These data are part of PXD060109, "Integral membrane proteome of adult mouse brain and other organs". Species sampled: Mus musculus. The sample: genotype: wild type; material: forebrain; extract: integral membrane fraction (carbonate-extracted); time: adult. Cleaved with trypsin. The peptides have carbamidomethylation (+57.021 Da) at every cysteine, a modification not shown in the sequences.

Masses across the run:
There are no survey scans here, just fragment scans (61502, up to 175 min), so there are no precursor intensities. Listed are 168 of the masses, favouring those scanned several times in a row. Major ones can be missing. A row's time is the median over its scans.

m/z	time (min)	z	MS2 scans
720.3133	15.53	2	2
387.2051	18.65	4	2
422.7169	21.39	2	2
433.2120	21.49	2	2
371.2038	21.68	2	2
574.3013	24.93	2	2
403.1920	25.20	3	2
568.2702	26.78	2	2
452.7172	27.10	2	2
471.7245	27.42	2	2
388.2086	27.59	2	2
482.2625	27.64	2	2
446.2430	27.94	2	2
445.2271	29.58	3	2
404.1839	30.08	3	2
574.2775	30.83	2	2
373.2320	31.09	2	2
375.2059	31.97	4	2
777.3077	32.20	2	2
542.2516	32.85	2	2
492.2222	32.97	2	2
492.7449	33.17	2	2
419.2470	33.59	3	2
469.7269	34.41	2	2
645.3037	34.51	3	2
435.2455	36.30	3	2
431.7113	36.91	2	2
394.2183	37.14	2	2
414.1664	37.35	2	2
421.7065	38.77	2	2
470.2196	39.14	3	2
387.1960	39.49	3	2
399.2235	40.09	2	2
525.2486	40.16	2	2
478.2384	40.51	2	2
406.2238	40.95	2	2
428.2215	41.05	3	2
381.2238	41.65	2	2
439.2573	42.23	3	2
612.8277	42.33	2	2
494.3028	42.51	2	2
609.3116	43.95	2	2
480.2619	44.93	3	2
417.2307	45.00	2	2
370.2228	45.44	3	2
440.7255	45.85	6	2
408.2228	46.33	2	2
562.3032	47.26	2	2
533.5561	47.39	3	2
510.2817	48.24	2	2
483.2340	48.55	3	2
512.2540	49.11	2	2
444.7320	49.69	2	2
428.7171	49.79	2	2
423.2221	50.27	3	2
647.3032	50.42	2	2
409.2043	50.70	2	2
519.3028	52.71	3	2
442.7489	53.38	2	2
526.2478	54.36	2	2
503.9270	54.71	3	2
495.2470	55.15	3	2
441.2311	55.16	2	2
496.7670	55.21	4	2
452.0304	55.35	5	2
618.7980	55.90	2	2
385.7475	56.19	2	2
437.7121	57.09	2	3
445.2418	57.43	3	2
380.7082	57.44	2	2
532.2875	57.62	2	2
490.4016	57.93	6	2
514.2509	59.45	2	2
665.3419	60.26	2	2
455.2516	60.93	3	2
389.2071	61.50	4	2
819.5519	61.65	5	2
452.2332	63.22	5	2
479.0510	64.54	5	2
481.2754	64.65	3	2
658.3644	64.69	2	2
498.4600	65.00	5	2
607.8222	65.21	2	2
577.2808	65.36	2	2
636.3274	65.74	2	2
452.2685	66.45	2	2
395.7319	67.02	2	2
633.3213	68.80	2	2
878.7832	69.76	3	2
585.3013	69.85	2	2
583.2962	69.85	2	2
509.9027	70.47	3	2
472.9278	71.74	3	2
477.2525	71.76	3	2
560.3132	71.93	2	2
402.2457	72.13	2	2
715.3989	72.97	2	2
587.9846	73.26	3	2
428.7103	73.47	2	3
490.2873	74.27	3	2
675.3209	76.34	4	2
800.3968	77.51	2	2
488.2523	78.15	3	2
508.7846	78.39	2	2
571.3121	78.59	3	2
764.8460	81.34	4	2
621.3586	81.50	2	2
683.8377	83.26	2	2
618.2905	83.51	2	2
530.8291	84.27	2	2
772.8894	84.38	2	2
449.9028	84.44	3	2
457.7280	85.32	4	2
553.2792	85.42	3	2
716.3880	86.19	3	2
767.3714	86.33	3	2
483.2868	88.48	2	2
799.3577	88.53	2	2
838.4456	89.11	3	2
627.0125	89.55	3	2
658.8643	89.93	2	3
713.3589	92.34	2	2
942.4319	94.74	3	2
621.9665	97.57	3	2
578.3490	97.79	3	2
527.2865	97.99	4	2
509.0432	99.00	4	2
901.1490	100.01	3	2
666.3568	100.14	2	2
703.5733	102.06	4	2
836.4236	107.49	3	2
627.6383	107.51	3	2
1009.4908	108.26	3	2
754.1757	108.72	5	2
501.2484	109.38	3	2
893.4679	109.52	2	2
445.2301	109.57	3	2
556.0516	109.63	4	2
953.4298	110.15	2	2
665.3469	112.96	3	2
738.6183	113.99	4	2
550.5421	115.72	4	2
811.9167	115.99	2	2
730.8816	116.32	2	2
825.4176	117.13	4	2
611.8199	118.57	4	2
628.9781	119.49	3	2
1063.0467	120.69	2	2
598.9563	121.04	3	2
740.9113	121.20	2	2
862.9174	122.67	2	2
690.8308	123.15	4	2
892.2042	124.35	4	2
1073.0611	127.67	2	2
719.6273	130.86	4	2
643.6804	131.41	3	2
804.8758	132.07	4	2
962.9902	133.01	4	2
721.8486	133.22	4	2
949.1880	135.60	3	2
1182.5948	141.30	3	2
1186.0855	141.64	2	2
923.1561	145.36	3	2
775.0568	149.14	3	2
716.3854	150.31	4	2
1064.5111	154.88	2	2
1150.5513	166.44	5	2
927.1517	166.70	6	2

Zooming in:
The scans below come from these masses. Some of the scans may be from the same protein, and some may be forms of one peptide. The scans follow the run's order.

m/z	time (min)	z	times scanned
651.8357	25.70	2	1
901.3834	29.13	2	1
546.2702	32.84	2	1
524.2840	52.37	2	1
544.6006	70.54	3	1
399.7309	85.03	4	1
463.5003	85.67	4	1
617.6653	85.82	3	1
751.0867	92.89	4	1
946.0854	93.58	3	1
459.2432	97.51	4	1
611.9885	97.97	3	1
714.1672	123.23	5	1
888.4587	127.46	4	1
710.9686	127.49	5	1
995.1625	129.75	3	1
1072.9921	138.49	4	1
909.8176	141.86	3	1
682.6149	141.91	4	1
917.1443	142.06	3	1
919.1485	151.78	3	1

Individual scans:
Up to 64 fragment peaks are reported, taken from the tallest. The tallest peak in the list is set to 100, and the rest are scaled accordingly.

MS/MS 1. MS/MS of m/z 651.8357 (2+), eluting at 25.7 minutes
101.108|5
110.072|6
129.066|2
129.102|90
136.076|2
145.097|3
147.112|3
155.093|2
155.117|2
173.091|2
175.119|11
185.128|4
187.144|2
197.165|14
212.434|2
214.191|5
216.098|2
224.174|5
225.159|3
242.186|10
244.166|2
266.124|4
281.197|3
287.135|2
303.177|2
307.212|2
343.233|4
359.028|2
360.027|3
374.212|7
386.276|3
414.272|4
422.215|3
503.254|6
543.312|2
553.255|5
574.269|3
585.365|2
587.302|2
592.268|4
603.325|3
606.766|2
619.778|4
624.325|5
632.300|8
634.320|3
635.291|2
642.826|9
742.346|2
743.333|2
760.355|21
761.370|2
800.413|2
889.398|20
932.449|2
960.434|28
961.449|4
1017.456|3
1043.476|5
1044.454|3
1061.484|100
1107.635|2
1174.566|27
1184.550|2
Assigned peaks: 175.12 y1; 303.18 y2; 374.21 y3; 503.25 y4; 632.30 y5; 760.36 y6; 889.40 y7; 960.43 y8; 1061.48 y9; 1174.57 y10; 242.19 b2; 343.23 b3; 414.27 b4; 543.31 b5; 800.41 b7; 742.35 y6-H2O; 743.33 y6-NH3; 1043.48 y9-H2O; 1044.45 y9-NH3; 224.17 b2-H2O; 225.16 b2-NH3; 101.11 a1; 214.19 a2; 386.28 a4; 642.83 precursor-H2O^2; 145.10 int TA-CO; 173.09 int TA
Best hit: KITAEQEEAQR
Confidence: 0.99
Protein: Sodium/calcium exchanger 2 (Slc8a2, Q8K596)

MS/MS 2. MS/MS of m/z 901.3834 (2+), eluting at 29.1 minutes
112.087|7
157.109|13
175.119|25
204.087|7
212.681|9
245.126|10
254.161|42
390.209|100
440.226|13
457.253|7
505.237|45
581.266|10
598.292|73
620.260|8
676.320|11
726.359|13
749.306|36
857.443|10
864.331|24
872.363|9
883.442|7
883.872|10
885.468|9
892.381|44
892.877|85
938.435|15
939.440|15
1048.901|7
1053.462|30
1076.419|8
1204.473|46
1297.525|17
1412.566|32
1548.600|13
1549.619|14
Assigned peaks: 175.12 y1; 390.21 y4; 505.24 y5; 620.26 y6; 749.31 y7; 864.33 y8; 1076.42 y10; 1204.47 y12; 1548.60 y16; 254.16 b2; 598.29 b6; 726.36 b8; 938.44 b10; 1053.46 b11; 1297.53 b13; 1412.57 b14; 157.11 y1-H2O; 245.13 y2-NH3; 581.27 b6-NH3; 892.38 precursor-H2O^2; 892.88 precursor-NH3^2; 112.09 R-NH3 immonium; 939.44 b10 isotope
Best hit: RPGATDGAPDDEDDGASR
Confidence: 0.99
Protein: Sodium/calcium exchanger 2 (Slc8a2, Q8K596)

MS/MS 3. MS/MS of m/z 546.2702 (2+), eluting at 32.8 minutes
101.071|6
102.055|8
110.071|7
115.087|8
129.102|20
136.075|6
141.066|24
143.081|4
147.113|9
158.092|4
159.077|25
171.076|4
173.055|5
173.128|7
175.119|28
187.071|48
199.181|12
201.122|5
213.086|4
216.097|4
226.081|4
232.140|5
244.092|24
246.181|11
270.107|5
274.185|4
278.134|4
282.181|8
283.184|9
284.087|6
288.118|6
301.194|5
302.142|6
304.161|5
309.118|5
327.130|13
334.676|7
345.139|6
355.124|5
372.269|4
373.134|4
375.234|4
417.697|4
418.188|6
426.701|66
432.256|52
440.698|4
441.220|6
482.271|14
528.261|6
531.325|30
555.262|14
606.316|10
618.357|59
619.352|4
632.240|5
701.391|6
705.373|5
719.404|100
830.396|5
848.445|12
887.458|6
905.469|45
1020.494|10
Assigned peaks: 175.12 y1; 274.19 y2; 375.23 y3; 432.26 y4; 531.33 y5; 618.36 y6; 719.40 y7; 848.45 y8; 905.47 y9; 1020.49 y10; 187.07 b2; 244.09 b3; 373.13 b4; 158.09 y1-NH3; 701.39 y7-H2O; 887.46 y9-H2O; 226.08 b3-H2O; 355.12 b4-H2O; 159.08 a2; 216.10 a3; 345.14 a4; 173.06 int N[Deamidated]G; 173.13 int TV-CO; 201.12 int TV; 270.11 int GET-H2O; 288.12 int GET; 102.06 E immonium
Best hit: AN[Deamidated]GETSVGTVR
Confidence: 0.99
Protein: Sodium/calcium exchanger 2 (Slc8a2, Q8K596)

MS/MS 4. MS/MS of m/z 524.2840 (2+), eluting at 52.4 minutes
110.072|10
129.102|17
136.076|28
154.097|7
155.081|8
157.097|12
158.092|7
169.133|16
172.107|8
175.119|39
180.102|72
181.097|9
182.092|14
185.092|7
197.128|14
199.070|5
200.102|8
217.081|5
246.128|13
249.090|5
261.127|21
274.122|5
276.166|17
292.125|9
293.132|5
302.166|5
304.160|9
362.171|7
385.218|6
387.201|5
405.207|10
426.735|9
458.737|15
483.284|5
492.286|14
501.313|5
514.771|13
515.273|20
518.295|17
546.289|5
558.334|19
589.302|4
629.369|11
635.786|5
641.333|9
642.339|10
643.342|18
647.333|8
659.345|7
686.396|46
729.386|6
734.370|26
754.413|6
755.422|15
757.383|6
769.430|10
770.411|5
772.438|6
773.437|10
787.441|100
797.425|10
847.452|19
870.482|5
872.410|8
Assigned peaks: 175.12 y1; 501.31 y4; 558.33 y5; 629.37 y6; 686.40 y7; 787.44 y8; 261.13 b2; 362.17 b3; 158.09 y1-NH3; 769.43 y8-H2O; 770.41 y8-NH3; 385.22 y8-H2O^2; 870.48 y9-CH4SO; 458.74 y9-H2O^2; 197.13 b2-CH4SO; 492.29 precursor-CH4SO^2; 515.27 precursor-H2O^2
Best hit: LM[Oxidation]TGAGNVLR
Confidence: 0.99
Protein: Sodium/calcium exchanger 2 (Slc8a2, Q8K596)
Likely interfering peptide: QALSEIETR (2+), giving 200.10 b2; 276.17 y2; 405.21 y3; 518.30 y4; 647.33 y5; 734.37 y6; 847.45 y7

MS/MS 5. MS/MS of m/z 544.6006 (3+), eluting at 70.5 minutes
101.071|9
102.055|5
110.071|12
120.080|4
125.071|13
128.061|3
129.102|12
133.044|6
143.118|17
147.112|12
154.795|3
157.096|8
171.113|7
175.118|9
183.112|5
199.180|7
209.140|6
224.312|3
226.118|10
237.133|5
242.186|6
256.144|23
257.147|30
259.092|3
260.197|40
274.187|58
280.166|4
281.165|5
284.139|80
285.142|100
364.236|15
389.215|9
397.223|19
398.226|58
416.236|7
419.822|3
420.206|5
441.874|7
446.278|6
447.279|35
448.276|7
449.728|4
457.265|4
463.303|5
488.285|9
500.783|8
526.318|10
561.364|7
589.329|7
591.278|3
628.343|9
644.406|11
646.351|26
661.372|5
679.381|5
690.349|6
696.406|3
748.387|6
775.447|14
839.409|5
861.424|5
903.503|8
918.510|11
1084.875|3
Assigned peaks: 175.12 y1; 274.19 y2; 389.22 y3; 488.29 y4; 589.33 y5; 646.35 y6; 364.24 b3; 463.30 b4; 679.38 b6; 839.41 b7; 420.21 b7^2; 628.34 y6-H2O; 661.37 b6-H2O; 199.18 a2; 102.06 E immonium; 110.07 H immonium; 133.04 C(cam) immonium
Best hit: LLHVSECM[Oxidation]GTVDVR
Confidence: 0.99
Protein: Sodium/calcium exchanger 2 (Slc8a2, Q8K596)

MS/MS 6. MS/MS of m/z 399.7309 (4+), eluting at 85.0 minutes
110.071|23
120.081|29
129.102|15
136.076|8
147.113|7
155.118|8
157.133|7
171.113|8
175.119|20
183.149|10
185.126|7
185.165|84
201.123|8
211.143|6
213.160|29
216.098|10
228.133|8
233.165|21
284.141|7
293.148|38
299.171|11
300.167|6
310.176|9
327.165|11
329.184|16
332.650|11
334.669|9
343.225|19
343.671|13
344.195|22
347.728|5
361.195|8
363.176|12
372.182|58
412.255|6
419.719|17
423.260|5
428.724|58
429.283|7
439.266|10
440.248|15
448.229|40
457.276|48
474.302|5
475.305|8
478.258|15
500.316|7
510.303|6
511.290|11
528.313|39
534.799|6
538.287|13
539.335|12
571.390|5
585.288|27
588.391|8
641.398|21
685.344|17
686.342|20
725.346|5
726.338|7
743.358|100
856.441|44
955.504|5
Assigned peaks: 175.12 y1; 361.20 y2; 448.23 y3; 585.29 y4; 293.15 y4^2; 686.34 y5; 343.67 y5^2; 743.36 y6; 372.18 y6^2; 856.44 y7; 428.72 y7^2; 955.50 y8; 478.26 y8^2; 534.80 y9^2; 344.20 b3; 457.28 b4; 528.31 b5; 641.40 b6; 284.14 y4-H2O^2; 334.67 y5-H2O^2; 725.35 y6-H2O; 726.34 y6-NH3; 363.18 y6-H2O^2; 419.72 y7-H2O^2; 327.17 b3-NH3; 439.27 b4-H2O; 440.25 b4-NH3; 510.30 b5-H2O; 511.29 b5-NH3; 429.28 a4; 500.32 a5; 157.13 int LA-CO; 171.11 int IG; 185.13 int LA; 185.17 int LV-CO; 213.16 int LV; 216.10 int TN; 228.13 int NL; 299.17 int NLA; 329.18 int TNL; 412.26 int NLAL; 110.07 H immonium
Best hit: KTNLALVIGTHSWR
Confidence: 0.99
Protein: Sodium/calcium exchanger 2 (Slc8a2, Q8K596)

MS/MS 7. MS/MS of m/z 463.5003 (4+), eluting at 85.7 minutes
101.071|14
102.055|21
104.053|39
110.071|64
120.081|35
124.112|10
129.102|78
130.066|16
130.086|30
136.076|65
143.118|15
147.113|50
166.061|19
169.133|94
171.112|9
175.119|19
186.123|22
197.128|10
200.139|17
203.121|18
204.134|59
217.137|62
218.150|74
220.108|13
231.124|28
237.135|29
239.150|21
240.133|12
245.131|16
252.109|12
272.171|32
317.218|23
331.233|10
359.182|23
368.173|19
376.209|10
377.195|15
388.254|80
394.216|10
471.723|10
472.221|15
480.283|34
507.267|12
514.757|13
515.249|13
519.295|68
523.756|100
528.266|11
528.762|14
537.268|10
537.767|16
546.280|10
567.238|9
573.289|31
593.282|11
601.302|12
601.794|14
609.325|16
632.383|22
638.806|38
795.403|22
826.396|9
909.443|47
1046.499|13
Assigned peaks: 147.11 y1; 218.15 y2; 331.23 y3; 388.25 y4; 519.30 y5; 632.38 y6; 394.22 b3; 546.28 b9^2; 129.10 y1-H2O; 130.09 y1-NH3; 200.14 y2-H2O; 239.15 b2-H2O; 240.13 b2-NH3; 120.08 b2-H2O^2; 376.21 b3-H2O; 377.20 b3-NH3; 237.14 b4-H2O^2; 537.27 b9-H2O^2; 537.77 b9-NH3^2; 601.30 b10-H2O^2; 601.79 b10-NH3^2; 101.07 a1; 102.06 E immonium; 104.05 M immonium; 110.07 H immonium
Best hit: QKHPDKDLEQLMGIAK
Confidence: 0.99
Protein: Sodium/calcium exchanger 2 (Slc8a2, Q8K596)
Likely interfering peptide: LMVHNWEYLGK (3+), giving 204.13 y2; 245.13 b2; 317.22 y3; 480.28 y4; 609.33 y5; 795.40 y6; 909.44 y7; 1046.50 y8

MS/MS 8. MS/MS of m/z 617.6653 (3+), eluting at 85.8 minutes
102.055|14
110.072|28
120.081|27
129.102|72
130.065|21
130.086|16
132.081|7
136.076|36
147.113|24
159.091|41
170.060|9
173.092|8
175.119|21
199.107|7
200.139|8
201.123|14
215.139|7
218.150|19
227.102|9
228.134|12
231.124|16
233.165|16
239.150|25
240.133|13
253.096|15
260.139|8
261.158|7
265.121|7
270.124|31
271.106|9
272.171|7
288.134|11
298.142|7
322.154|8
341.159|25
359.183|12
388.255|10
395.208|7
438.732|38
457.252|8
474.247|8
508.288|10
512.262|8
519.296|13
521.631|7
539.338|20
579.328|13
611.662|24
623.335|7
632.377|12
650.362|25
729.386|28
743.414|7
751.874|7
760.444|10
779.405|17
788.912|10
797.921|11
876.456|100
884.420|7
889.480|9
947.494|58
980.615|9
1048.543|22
Same neutral mass as scan 7, at another charge and at about the same time. Shared peaks include that scan's y1, y2, y4, y5 and y6.
Assigned peaks: 147.11 y1; 218.15 y2; 388.26 y4; 519.30 y5; 632.38 y6; 760.44 y7; 889.48 y8; 729.39 y13^2; 797.92 y14^2; 129.10 y1-H2O; 130.09 y1-NH3; 200.14 y2-H2O; 201.12 y2-NH3; 743.41 y7-NH3; 788.91 y14-H2O^2; 239.15 b2-H2O; 240.13 b2-NH3; 120.08 b2-H2O^2; 474.25 b4-NH3; 751.87 b13-H2O^2; 611.66 precursor-H2O^3; 102.06 E immonium; 110.07 H immonium
Best hit: QKHPDKDLEQLMGIAK
Confidence: 0.99
Protein: Sodium/calcium exchanger 2 (Slc8a2, Q8K596)
Likely interfering peptide: WTAPEAALYGR (2+), giving 175.12 y1; 288.13 b2; 508.29 y4; 579.33 y5; 650.36 y6; 779.41 y7; 876.46 y8; 947.49 y9; 1048.54 y10

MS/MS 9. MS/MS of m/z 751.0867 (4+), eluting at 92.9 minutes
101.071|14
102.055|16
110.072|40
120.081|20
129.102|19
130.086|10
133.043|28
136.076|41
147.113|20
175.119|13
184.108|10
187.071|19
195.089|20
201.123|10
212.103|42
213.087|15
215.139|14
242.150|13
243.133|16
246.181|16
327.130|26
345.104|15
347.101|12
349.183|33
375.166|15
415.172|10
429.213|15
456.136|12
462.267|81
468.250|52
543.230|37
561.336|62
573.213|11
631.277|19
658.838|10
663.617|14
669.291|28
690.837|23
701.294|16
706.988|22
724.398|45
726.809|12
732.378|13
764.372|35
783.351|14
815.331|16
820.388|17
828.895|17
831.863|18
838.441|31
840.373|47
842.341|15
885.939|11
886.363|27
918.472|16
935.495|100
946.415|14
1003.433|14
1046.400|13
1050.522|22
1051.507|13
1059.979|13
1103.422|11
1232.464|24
Assigned peaks: 147.11 y1; 246.18 y2; 690.84 y12^2; 764.37 y13^2; 828.90 y14^2; 815.33 b8; 886.36 b9; 1046.40 b10; 1103.42 b11; 1232.46 b12; 129.10 y1-H2O; 130.09 y1-NH3; 658.84 y12-CH4SO^2; 732.38 y13-CH4SO^2; 347.10 int DAC; 101.07 Q immonium; 102.06 E immonium; 110.07 H immonium; 120.08 F immonium; 133.04 C(cam) immonium; 136.08 Y immonium
Best hit: GGGVHYEDACGELEFGDDETM[Oxidation]KTLQVK
Confidence: 0.90
Protein: Sodium/calcium exchanger 2 (Slc8a2, Q8K596)
Likely interfering peptide: HGGYQPSDEHKTDLNPDNLQGGDDLDPNYVLSSR (5+), giving 175.12 y1; 195.09 b2; 349.18 y3; 415.17 b4; 462.27 y4; 543.23 b5; 561.34 y5; 724.40 y6; 838.44 y7; 842.34 b8; 935.50 y8; 1050.52 y9

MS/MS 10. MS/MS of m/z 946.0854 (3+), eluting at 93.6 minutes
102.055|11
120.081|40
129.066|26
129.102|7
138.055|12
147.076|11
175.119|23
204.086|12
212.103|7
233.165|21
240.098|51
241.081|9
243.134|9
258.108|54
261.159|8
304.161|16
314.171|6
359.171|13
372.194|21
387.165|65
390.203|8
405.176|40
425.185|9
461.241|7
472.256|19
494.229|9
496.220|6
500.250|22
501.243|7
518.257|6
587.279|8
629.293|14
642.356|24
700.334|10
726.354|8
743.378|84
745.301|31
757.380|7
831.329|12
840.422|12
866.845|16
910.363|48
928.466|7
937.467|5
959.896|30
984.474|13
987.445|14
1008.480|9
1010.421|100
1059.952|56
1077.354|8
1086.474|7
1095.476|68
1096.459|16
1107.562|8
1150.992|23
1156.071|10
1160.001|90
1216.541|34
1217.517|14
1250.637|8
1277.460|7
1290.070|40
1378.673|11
Assigned peaks: 175.12 y1; 304.16 y2; 743.38 y6; 372.19 y6^2; 987.45 y8; 494.23 y8^2; 745.30 y12^2; 831.33 y14^2; 866.85 y15^2; 910.36 y16^2; 959.90 y17^2; 1010.42 y18^2; 1059.95 y19^2; 1095.48 y20^2; 1160.00 y21^2; 1216.54 y22^2; 1290.07 y23^2; 258.11 b2; 405.18 b3; 518.26 b4; 726.35 y6-NH3; 1086.47 y20-H2O^2; 1150.99 y21-H2O^2; 240.10 b2-H2O; 241.08 b2-NH3; 387.17 b3-H2O; 500.25 b4-H2O; 629.29 b5-H2O; 700.33 b6-H2O; 102.06 a1; 129.07 int AG; 233.17 int FI-CO; 243.13 int IE; 261.16 int FI; 314.17 int IEA; 390.20 int FIE; 461.24 int FIEA; 120.08 F immonium
Best hit: EQFIEAVTVSAGDEEEDEDGPREER
Confidence: 0.99
Protein: Sodium/calcium exchanger 2 (Slc8a2, Q8K596)

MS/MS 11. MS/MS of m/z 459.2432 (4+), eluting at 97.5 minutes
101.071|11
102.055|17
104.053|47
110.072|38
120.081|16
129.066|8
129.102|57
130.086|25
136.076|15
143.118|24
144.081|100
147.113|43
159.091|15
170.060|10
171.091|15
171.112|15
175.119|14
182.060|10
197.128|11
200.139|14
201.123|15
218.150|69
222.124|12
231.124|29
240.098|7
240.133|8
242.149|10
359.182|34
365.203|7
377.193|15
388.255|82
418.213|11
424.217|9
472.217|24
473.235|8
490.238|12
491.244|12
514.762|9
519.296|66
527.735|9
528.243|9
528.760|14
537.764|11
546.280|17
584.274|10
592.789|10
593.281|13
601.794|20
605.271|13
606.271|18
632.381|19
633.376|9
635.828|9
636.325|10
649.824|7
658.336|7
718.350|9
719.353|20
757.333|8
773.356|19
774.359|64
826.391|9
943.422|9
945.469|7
Compared with scan 7, this peptide measures about 17.03 Da lighter. The peaks in common include scan 7's y1, y2, y4, y5 and y6. Moved by the same mass, divided by the ion's charge: that scan's b3 to 377.19, b9^2 to 537.76.
Assigned peaks: 147.11 y1; 218.15 y2; 388.26 y4; 519.30 y5; 632.38 y6; 240.13 b2; 377.19 b3; 945.47 b8; 537.76 b9^2; 601.79 b10^2; 658.34 b11^2; 129.10 y1-H2O; 130.09 y1-NH3; 200.14 y2-H2O; 201.12 y2-NH3; 222.12 b2-H2O; 528.76 b9-H2O^2; 592.79 b10-H2O^2; 593.28 b10-NH3^2; 649.82 b11-NH3^2; 143.12 int GI-CO; 171.11 int GI; 242.15 int QL; 101.07 Q immonium; 102.06 E immonium; 104.05 M immonium; 110.07 H immonium
Best hit: [Gln->pyro-Glu]-QKHPDKDLEQLMGIAK
Confidence: 0.99
Protein: Sodium/calcium exchanger 2 (Slc8a2, Q8K596)

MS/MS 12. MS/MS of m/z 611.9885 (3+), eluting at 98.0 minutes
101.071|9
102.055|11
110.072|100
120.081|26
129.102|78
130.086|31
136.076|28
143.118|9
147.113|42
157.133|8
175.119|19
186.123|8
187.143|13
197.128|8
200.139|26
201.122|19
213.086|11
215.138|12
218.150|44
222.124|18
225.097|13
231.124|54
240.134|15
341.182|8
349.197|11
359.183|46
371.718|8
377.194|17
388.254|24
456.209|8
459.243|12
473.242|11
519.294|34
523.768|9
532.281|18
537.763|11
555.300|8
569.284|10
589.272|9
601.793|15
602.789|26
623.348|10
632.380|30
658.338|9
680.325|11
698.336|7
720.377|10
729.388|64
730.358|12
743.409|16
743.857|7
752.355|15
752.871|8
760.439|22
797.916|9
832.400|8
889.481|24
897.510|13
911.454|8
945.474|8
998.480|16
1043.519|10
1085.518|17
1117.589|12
The same neutral mass as scan 11, in a different charge state and at about the same time. Shared peaks include scan 11's b9^2, b10^2, b11^2, y1, y2, y4, y5 and y6.
Assigned peaks: 147.11 y1; 218.15 y2; 388.25 y4; 519.29 y5; 632.38 y6; 760.44 y7; 889.48 y8; 1117.59 y10; 623.35 y11^2; 729.39 y13^2; 797.92 y14^2; 532.28 y14^3; 240.13 b2; 377.19 b3; 589.27 b5; 359.18 b6^2; 832.40 b7; 945.47 b8; 473.24 b8^2; 537.76 b9^2; 601.79 b10^2; 658.34 b11^2; 129.10 y1-H2O; 130.09 y1-NH3; 200.14 y2-H2O; 201.12 y2-NH3; 743.41 y7-NH3; 720.38 y13-H2O^2; 222.12 b2-H2O; 743.86 b13-NH3^2; 349.20 a3; 213.09 int PD; 341.18 int PDK; 456.21 int PDKD; 698.34 int PDKDLE; 101.07 Q immonium; 102.06 E immonium; 110.07 H immonium
Best hit: [Gln->pyro-Glu]-QKHPDKDLEQLMGIAK
Confidence: 0.99
Protein: Sodium/calcium exchanger 2 (Slc8a2, Q8K596)

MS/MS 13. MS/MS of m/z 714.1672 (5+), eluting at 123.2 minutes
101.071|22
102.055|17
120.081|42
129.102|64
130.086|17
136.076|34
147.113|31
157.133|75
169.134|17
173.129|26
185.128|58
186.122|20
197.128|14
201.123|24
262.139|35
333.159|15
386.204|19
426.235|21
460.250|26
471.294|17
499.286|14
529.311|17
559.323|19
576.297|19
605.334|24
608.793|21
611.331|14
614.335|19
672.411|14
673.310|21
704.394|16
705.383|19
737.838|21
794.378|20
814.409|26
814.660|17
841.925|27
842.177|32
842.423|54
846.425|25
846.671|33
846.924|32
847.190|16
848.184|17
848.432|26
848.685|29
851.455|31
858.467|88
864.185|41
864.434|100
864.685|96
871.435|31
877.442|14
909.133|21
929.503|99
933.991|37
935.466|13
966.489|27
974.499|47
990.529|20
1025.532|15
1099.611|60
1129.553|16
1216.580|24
Assigned peaks: 147.11 y1; 262.14 y2; 576.30 y5; 704.39 y6; 851.46 y7; 426.24 y7^2; 966.49 y8; 1129.55 y9; 1216.58 y10; 608.79 y10^2; 673.31 y11^2; 737.84 y12^2; 794.38 y13^2; 871.44 y22^3; 909.13 y23^3; 974.50 y25^3; 185.13 b2; 933.99 b17^2; 990.53 b18^2; 129.10 y1-H2O; 130.09 y1-NH3; 841.93 y14-H2O^2; 157.13 a2; 333.16 int M[Oxidation]GK; 102.06 E immonium; 120.08 F immonium; 136.08 Y immonium
Best hit: IAEM[Oxidation]GKPVLGENNRLEVIIEESYDFKNTVDK
Confidence: 0.99
Protein: Sodium/calcium exchanger 2 (Slc8a2, Q8K596)
Likely interfering peptide: SLQGLAGEIVGEVR (2+), giving 201.12 b2; 386.20 b4; 460.25 y4; 499.29 b5; 559.32 y5; 858.47 y8; 929.50 y9; 1099.61 y11

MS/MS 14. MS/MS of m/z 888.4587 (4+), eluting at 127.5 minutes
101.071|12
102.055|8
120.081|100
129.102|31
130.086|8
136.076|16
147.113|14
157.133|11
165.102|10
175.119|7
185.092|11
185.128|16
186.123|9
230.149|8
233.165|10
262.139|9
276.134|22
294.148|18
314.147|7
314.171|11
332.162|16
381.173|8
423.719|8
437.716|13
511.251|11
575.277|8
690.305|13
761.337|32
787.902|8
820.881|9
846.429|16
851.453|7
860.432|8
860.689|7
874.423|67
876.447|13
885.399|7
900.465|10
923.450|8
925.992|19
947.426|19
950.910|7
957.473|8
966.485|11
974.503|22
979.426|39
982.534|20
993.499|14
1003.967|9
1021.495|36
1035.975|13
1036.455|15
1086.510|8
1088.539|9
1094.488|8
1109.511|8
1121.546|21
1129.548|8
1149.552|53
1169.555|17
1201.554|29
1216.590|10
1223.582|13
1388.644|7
Against scan 13, this peptide measures about 15.99 Da lighter. Recurring here: that scan's b2, y1, y2, y7, y8, y9, y10 and y25^3. Shifted by that mass, divided by the ion's charge: that scan's b17^2 to 925.99, b18^2 to 982.53.
Assigned peaks: 147.11 y1; 262.14 y2; 851.45 y7; 966.49 y8; 1129.55 y9; 1216.59 y10; 900.47 y15^2; 974.50 y25^3; 185.13 b2; 314.17 b3; 876.45 b16^2; 925.99 b17^2; 982.53 b18^2; 129.10 y1-H2O; 130.09 y1-NH3; 157.13 a2; 102.06 E immonium; 120.08 F immonium; 136.08 Y immonium
Best hit: IAEMGKPVLGENNRLEVIIEESYDFKNTVDK
Confidence: 0.90
Protein: Sodium/calcium exchanger 2 (Slc8a2, Q8K596)
Likely interfering peptide: FRCPEALFQPSFLGMESCGIHETTFNSIM[Oxidation]K (4+), giving 294.15 y2; 690.31 b5; 761.34 b6; 874.42 b7; 957.47 y8; 1021.50 b8; 1086.51 y9; 1149.55 b9

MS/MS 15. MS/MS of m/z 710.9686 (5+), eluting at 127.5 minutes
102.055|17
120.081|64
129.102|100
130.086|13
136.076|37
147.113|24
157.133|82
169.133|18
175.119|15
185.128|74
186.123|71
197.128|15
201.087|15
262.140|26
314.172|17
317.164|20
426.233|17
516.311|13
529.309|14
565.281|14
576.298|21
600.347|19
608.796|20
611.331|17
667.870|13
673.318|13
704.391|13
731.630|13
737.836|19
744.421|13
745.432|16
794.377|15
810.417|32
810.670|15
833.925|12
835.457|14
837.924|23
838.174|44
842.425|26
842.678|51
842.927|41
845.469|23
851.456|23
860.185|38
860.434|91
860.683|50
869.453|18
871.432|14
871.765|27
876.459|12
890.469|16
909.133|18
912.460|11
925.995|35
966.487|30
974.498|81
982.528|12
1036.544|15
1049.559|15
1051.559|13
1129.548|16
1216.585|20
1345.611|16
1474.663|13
The same neutral mass as scan 14, at another charge and at about the same time. Recurring here: scan 14's b18^2, y1, y2, y7, y8, y9, y10 and y25^3.
Assigned peaks: 147.11 y1; 262.14 y2; 576.30 y5; 704.39 y6; 851.46 y7; 426.23 y7^2; 966.49 y8; 1129.55 y9; 565.28 y9^2; 1216.59 y10; 608.80 y10^2; 1345.61 y11; 673.32 y11^2; 1474.66 y12; 737.84 y12^2; 794.38 y13^2; 871.43 y22^3; 909.13 y23^3; 974.50 y25^3; 185.13 b2; 314.17 b3; 876.46 b16^2; 926.00 b17^2; 982.53 b18^2; 129.10 y1-H2O; 130.09 y1-NH3; 157.13 a2; 169.13 int PV-CO; 186.12 int GK; 197.13 int PV; 201.09 int AE; 317.16 int MGK; 102.06 E immonium; 120.08 F immonium; 136.08 Y immonium; 871.77 y22^3 isotope
Best hit: IAEMGKPVLGENNRLEVIIEESYDFKNTVDK
Confidence: 0.99
Protein: Sodium/calcium exchanger 2 (Slc8a2, Q8K596)
Likely interfering peptide: GYHYM[Oxidation]LANLGFTDIVLER (3+), giving 175.12 y1; 516.31 y4; 744.42 y6; 845.47 y7; 1049.56 y9

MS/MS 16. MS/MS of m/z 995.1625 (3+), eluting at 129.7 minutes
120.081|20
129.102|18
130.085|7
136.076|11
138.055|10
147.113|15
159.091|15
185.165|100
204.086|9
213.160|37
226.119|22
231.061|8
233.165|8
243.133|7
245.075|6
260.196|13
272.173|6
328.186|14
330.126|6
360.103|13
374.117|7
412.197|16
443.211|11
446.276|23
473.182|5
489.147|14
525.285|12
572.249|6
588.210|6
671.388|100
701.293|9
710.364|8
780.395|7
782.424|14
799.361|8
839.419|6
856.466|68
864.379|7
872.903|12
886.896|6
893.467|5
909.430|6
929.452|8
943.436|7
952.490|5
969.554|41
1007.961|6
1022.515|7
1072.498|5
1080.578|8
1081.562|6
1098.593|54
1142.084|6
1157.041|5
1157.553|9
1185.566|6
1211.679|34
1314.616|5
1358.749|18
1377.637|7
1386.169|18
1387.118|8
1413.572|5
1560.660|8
Assigned peaks: 147.11 y1; 260.20 y2; 446.28 y3; 671.39 y5; 856.47 y7; 969.55 y8; 1098.59 y9; 1211.68 y10; 1358.75 y11; 1142.08 y18^2; 1386.17 y22^2; 213.16 b2; 328.19 b3; 443.21 b4; 572.25 b5; 701.29 b6; 864.38 b7; 886.90 b14^2; 943.44 b15^2; 1007.96 b16^2; 1157.04 b19^2; 129.10 y1-H2O; 130.09 y1-NH3; 782.42 y6-NH3; 1080.58 y9-H2O; 1081.56 y9-NH3; 1377.64 y22-NH3^2; 185.17 a2; 226.12 int QP; 231.06 int DD; 243.13 int IE; 245.08 int DE; 330.13 int VDD; 360.10 int DDE; 374.12 int DEE; 412.20 int PQW; 489.15 int DDEE; 120.08 F immonium; 136.08 Y immonium; 159.09 W immonium; 1157.55 b19^2 isotope
Best hit: IVDDEEYEKKDNFFIELGQPQWLK
Confidence: 0.99
Protein: Sodium/calcium exchanger 2 (Slc8a2, Q8K596)

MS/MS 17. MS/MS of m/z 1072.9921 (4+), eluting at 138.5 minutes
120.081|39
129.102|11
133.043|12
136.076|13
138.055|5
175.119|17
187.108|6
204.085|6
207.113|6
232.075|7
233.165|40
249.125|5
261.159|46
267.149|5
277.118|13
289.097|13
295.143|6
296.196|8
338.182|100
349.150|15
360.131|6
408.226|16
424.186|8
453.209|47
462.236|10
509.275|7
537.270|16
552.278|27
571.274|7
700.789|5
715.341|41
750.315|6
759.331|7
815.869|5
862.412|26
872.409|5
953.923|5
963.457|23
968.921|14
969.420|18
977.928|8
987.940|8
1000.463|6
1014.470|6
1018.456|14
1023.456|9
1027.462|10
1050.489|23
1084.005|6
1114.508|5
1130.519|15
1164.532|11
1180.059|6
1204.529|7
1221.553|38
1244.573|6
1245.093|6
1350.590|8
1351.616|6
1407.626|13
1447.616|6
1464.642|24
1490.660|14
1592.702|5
Assigned peaks: 175.12 y1; 338.18 y2; 453.21 y3; 552.28 y4; 715.34 y5; 862.41 y6; 963.46 y7; 1050.49 y8; 1164.53 y9; 1221.55 y10; 1350.59 y11; 1407.63 y12; 1464.64 y13; 1592.70 y14; 261.16 b2; 408.23 b3; 537.27 b4; 977.93 b16^2; 1027.46 b17^2; 1084.01 b18^2; 1204.53 y10-NH3; 1447.62 y13-NH3; 968.92 b16-H2O^2; 969.42 b16-NH3^2; 1018.46 b17-H2O^2; 233.17 a2; 509.28 a4; 187.11 int SV; 232.08 int AC; 249.13 int TF; 267.15 int FF-CO; 277.12 int FE; 289.10 int CQ; 295.14 int FF; 360.13 int ACQ; 424.19 int FFE; 120.08 F immonium; 133.04 C(cam) immonium; 136.08 Y immonium
Best hit: IFFEPSLYHCLENCGSVLLSVACQGGEGNSTFYVDYR
Confidence: 0.99
Protein: Sodium/calcium exchanger 2 (Slc8a2, Q8K596)

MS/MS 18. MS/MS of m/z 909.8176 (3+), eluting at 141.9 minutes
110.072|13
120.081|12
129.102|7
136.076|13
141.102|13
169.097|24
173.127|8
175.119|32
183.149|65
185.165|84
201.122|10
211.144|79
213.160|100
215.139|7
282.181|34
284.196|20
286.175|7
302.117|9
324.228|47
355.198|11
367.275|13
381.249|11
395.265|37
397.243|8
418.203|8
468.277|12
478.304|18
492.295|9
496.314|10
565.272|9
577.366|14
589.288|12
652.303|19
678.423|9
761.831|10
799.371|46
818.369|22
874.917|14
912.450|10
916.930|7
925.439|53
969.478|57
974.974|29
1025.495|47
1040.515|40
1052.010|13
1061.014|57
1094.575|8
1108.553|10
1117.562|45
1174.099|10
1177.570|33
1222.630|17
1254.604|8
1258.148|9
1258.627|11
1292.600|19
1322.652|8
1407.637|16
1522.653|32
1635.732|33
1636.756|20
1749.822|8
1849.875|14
Assigned peaks: 175.12 y1; 418.20 y3; 565.27 y4; 652.30 y5; 799.37 y6; 912.45 y7; 969.48 y8; 1040.52 y9; 1177.57 y10; 589.29 y10^2; 1292.60 y11; 1407.64 y12; 1522.65 y13; 761.83 y13^2; 1635.73 y14; 818.37 y14^2; 874.92 y15^2; 1849.88 y16; 925.44 y16^2; 974.97 y17^2; 1025.50 y18^2; 1061.01 y19^2; 1117.56 y20^2; 1174.10 y21^2; 1222.63 y22^2; 1258.15 y23^2; 213.16 b2; 284.20 b3; 381.25 b4; 916.93 y16-NH3^2; 1052.01 y19-H2O^2; 1108.55 y20-H2O^2; 185.17 a2; 141.10 int AP-CO; 169.10 int AP; 173.13 int TV-CO; 183.15 int PL-CO; 201.12 int TV; 211.14 int PL; 215.14 int TI; 282.18 int APL; 286.18 int LAT; 324.23 int PLL; 395.27 int APLL; 496.31 int PLLAT; 110.07 H immonium; 120.08 F immonium
Best hit: LVAPLLATVTILDDDHAGIFSFQDR
Confidence: 0.99
Protein: Sodium/calcium exchanger 2 (Slc8a2, Q8K596)

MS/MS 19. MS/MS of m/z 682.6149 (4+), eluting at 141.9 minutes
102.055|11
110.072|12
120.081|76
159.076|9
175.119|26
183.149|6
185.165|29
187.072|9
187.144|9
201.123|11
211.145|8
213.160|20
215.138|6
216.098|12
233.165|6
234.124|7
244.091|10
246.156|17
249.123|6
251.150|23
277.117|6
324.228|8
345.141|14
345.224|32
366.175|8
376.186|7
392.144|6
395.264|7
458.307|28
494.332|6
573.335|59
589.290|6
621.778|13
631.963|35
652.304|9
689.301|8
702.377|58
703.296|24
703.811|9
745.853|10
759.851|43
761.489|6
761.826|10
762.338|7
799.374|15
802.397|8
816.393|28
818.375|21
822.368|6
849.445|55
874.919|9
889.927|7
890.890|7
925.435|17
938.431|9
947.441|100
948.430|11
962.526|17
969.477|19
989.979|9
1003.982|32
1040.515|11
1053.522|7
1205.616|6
The same neutral mass as scan 18, in a different charge state and at about the same time. Recurring here: that scan's y6, y8, y9, y10^2, y13^2, y14^2, y15^2 and y16^2.
Assigned peaks: 175.12 y1; 652.30 y5; 799.37 y6; 969.48 y8; 1040.52 y9; 589.29 y10^2; 761.83 y13^2; 818.38 y14^2; 874.92 y15^2; 925.44 y16^2; 213.16 b2; 494.33 b5; 761.49 b8-H2O; 185.17 a2; 324.23 int PLL; 395.26 int APLL; 110.07 H immonium; 120.08 F immonium
Best hit: LVAPLLATVTILDDDHAGIFSFQDR
Confidence: 0.99
Protein: Sodium/calcium exchanger 2 (Slc8a2, Q8K596)
Likely interfering peptide: LHDSISEEGHHYLIFDLVTGGELFEDIVAR (5+), giving 246.16 y2; 251.15 b2; 345.22 y3; 366.18 b3; 458.31 y4; 573.34 y5; 702.38 y6; 849.45 y7; 962.53 y8; 1205.62 y11

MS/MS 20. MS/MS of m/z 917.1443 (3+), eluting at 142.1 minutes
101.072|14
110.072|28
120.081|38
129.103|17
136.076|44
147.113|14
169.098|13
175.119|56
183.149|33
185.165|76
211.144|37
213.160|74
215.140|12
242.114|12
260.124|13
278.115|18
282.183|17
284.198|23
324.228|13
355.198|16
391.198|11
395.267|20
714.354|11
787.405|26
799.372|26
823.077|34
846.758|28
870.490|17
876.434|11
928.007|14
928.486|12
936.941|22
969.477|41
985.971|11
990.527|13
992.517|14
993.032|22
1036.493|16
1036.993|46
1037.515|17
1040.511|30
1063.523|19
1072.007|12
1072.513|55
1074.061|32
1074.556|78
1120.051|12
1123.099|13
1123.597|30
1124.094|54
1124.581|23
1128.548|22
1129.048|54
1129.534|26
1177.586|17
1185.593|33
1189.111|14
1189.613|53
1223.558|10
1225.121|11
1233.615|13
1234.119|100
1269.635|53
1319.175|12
Assigned peaks: 175.12 y1; 799.37 y6; 969.48 y8; 1040.51 y9; 1177.59 y10; 985.97 y17^2; 1036.49 y18^2; 1072.01 y19^2; 1128.55 y20^2; 1233.62 y22^2; 213.16 b2; 284.20 b3; 1120.05 y20-NH3^2; 1225.12 y22-NH3^2; 185.17 a2; 282.18 int APL; 324.23 int PLL; 395.27 int APLL; 101.07 Q immonium; 110.07 H immonium; 120.08 F immonium; 1129.05 y20^2 isotope
Best hit: LVAPLLATVTILDDDHAGIFSFQDR and a sodium ion in place of a proton (+21.982 Da), position not fixed by the fragments
Confidence: 0.40
Protein: Sodium/calcium exchanger 2 (Slc8a2, Q8K596), if the peptide is right

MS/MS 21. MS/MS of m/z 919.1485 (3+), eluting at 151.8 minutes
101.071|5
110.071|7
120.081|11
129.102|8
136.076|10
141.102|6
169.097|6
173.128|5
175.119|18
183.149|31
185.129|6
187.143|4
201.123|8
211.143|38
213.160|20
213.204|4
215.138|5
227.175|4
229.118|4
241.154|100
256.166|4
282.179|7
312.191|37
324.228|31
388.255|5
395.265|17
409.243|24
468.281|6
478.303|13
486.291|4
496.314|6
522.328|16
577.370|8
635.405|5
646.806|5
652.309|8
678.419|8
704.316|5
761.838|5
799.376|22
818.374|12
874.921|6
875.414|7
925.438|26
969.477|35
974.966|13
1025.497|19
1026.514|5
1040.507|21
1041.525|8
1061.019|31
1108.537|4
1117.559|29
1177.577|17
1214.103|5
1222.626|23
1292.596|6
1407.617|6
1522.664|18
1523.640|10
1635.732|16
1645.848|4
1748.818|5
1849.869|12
Against scan 18, the neutral mass is about 27.99 Da heavier. Shared peaks include scan 18's y15^2, y16, y16^2, y17^2, y18^2, y19^2, y20^2 and y22^2. Shifted by that mass: that scan's b2 to 241.15, b3 to 312.19, b4 to 409.24.
Assigned peaks: 175.12 y1; 652.31 y5; 799.38 y6; 969.48 y8; 1040.51 y9; 1177.58 y10; 1292.60 y11; 646.81 y11^2; 1407.62 y12; 704.32 y12^2; 1522.66 y13; 761.84 y13^2; 1635.73 y14; 818.37 y14^2; 1748.82 y15; 874.92 y15^2; 1849.87 y16; 925.44 y16^2; 974.97 y17^2; 1025.50 y18^2; 1061.02 y19^2; 1117.56 y20^2; 1222.63 y22^2; 241.15 b2; 312.19 b3; 409.24 b4; 522.33 b5; 635.41 b6; 1108.54 y20-H2O^2; 1214.10 y22-NH3^2; 213.16 a2; 141.10 int AP-CO; 169.10 int AP; 173.13 int TV-CO; 183.15 int PL-CO; 185.13 int LA; 187.14 int TI-CO; 201.12 int TV; 211.14 int PL; 215.14 int TI; 227.18 int LL; 229.12 int LD; 282.18 int APL; 324.23 int PLL; 395.27 int APLL; 496.31 int PLLAT; 101.07 Q immonium; 110.07 H immonium; 120.08 F immonium
Best hit: [Formyl]-LVAPLLATVTILDDDHAGIFSFQDR
Confidence: 0.90
Protein: Sodium/calcium exchanger 2 (Slc8a2, Q8K596)

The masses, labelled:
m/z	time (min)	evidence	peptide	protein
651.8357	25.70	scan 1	KITAEQEEAQR	Slc8a2
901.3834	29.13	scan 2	RPGATDGAPDDEDDGASR	Slc8a2
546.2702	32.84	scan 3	AN[Deamidated]GETSVGTVR	Slc8a2
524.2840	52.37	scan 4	LM[Oxidation]TGAGNVLR	Slc8a2
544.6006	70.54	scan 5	LLHVSECM[Oxidation]GTVDVR	Slc8a2
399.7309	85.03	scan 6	KTNLALVIGTHSWR	Slc8a2
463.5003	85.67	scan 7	QKHPDKDLEQLMGIAK	Slc8a2
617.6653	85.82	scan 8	QKHPDKDLEQLMGIAK	Slc8a2
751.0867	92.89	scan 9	GGGVHYEDACGELEFGDDETM[Oxidation]KTLQVK	Slc8a2
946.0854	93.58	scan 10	EQFIEAVTVSAGDEEEDEDGPREER	Slc8a2
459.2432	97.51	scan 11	[Gln->pyro-Glu]-QKHPDKDLEQLMGIAK	Slc8a2
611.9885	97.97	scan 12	[Gln->pyro-Glu]-QKHPDKDLEQLMGIAK	Slc8a2
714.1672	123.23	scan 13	IAEM[Oxidation]GKPVLGENNRLEVIIEESYDFKNTVDK	Slc8a2
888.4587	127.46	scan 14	IAEMGKPVLGENNRLEVIIEESYDFKNTVDK	Slc8a2
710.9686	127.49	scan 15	IAEMGKPVLGENNRLEVIIEESYDFKNTVDK	Slc8a2
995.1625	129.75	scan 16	IVDDEEYEKKDNFFIELGQPQWLK	Slc8a2
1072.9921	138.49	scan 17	IFFEPSLYHCLENCGSVLLSVACQGGEGNSTFYVDYR	Slc8a2
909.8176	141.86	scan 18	LVAPLLATVTILDDDHAGIFSFQDR	Slc8a2
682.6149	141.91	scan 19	LVAPLLATVTILDDDHAGIFSFQDR	Slc8a2
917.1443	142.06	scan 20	LVAPLLATVTILDDDHAGIFSFQDR + a sodium ion in place of a proton (+21.982 Da) (site open) (only a guess)	Slc8a2, if the peptide is right
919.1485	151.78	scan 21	[Formyl]-LVAPLLATVTILDDDHAGIFSFQDR	Slc8a2

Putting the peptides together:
- Scans 1, 2, 3, 4, 5, 6, 7, 8, 9, 10, 11, 12, 13, 14, 15, 16, 17, 18, 19 and 21: 13 peptides of Sodium/calcium exchanger 2 (Slc8a2, Q8K596). These scans cover residues 112-122, 324-339, 360-369, 378-432, 506-544, 568-618, 634-675 and 679-717 of its 921 residues. Scan 20 may belong here too.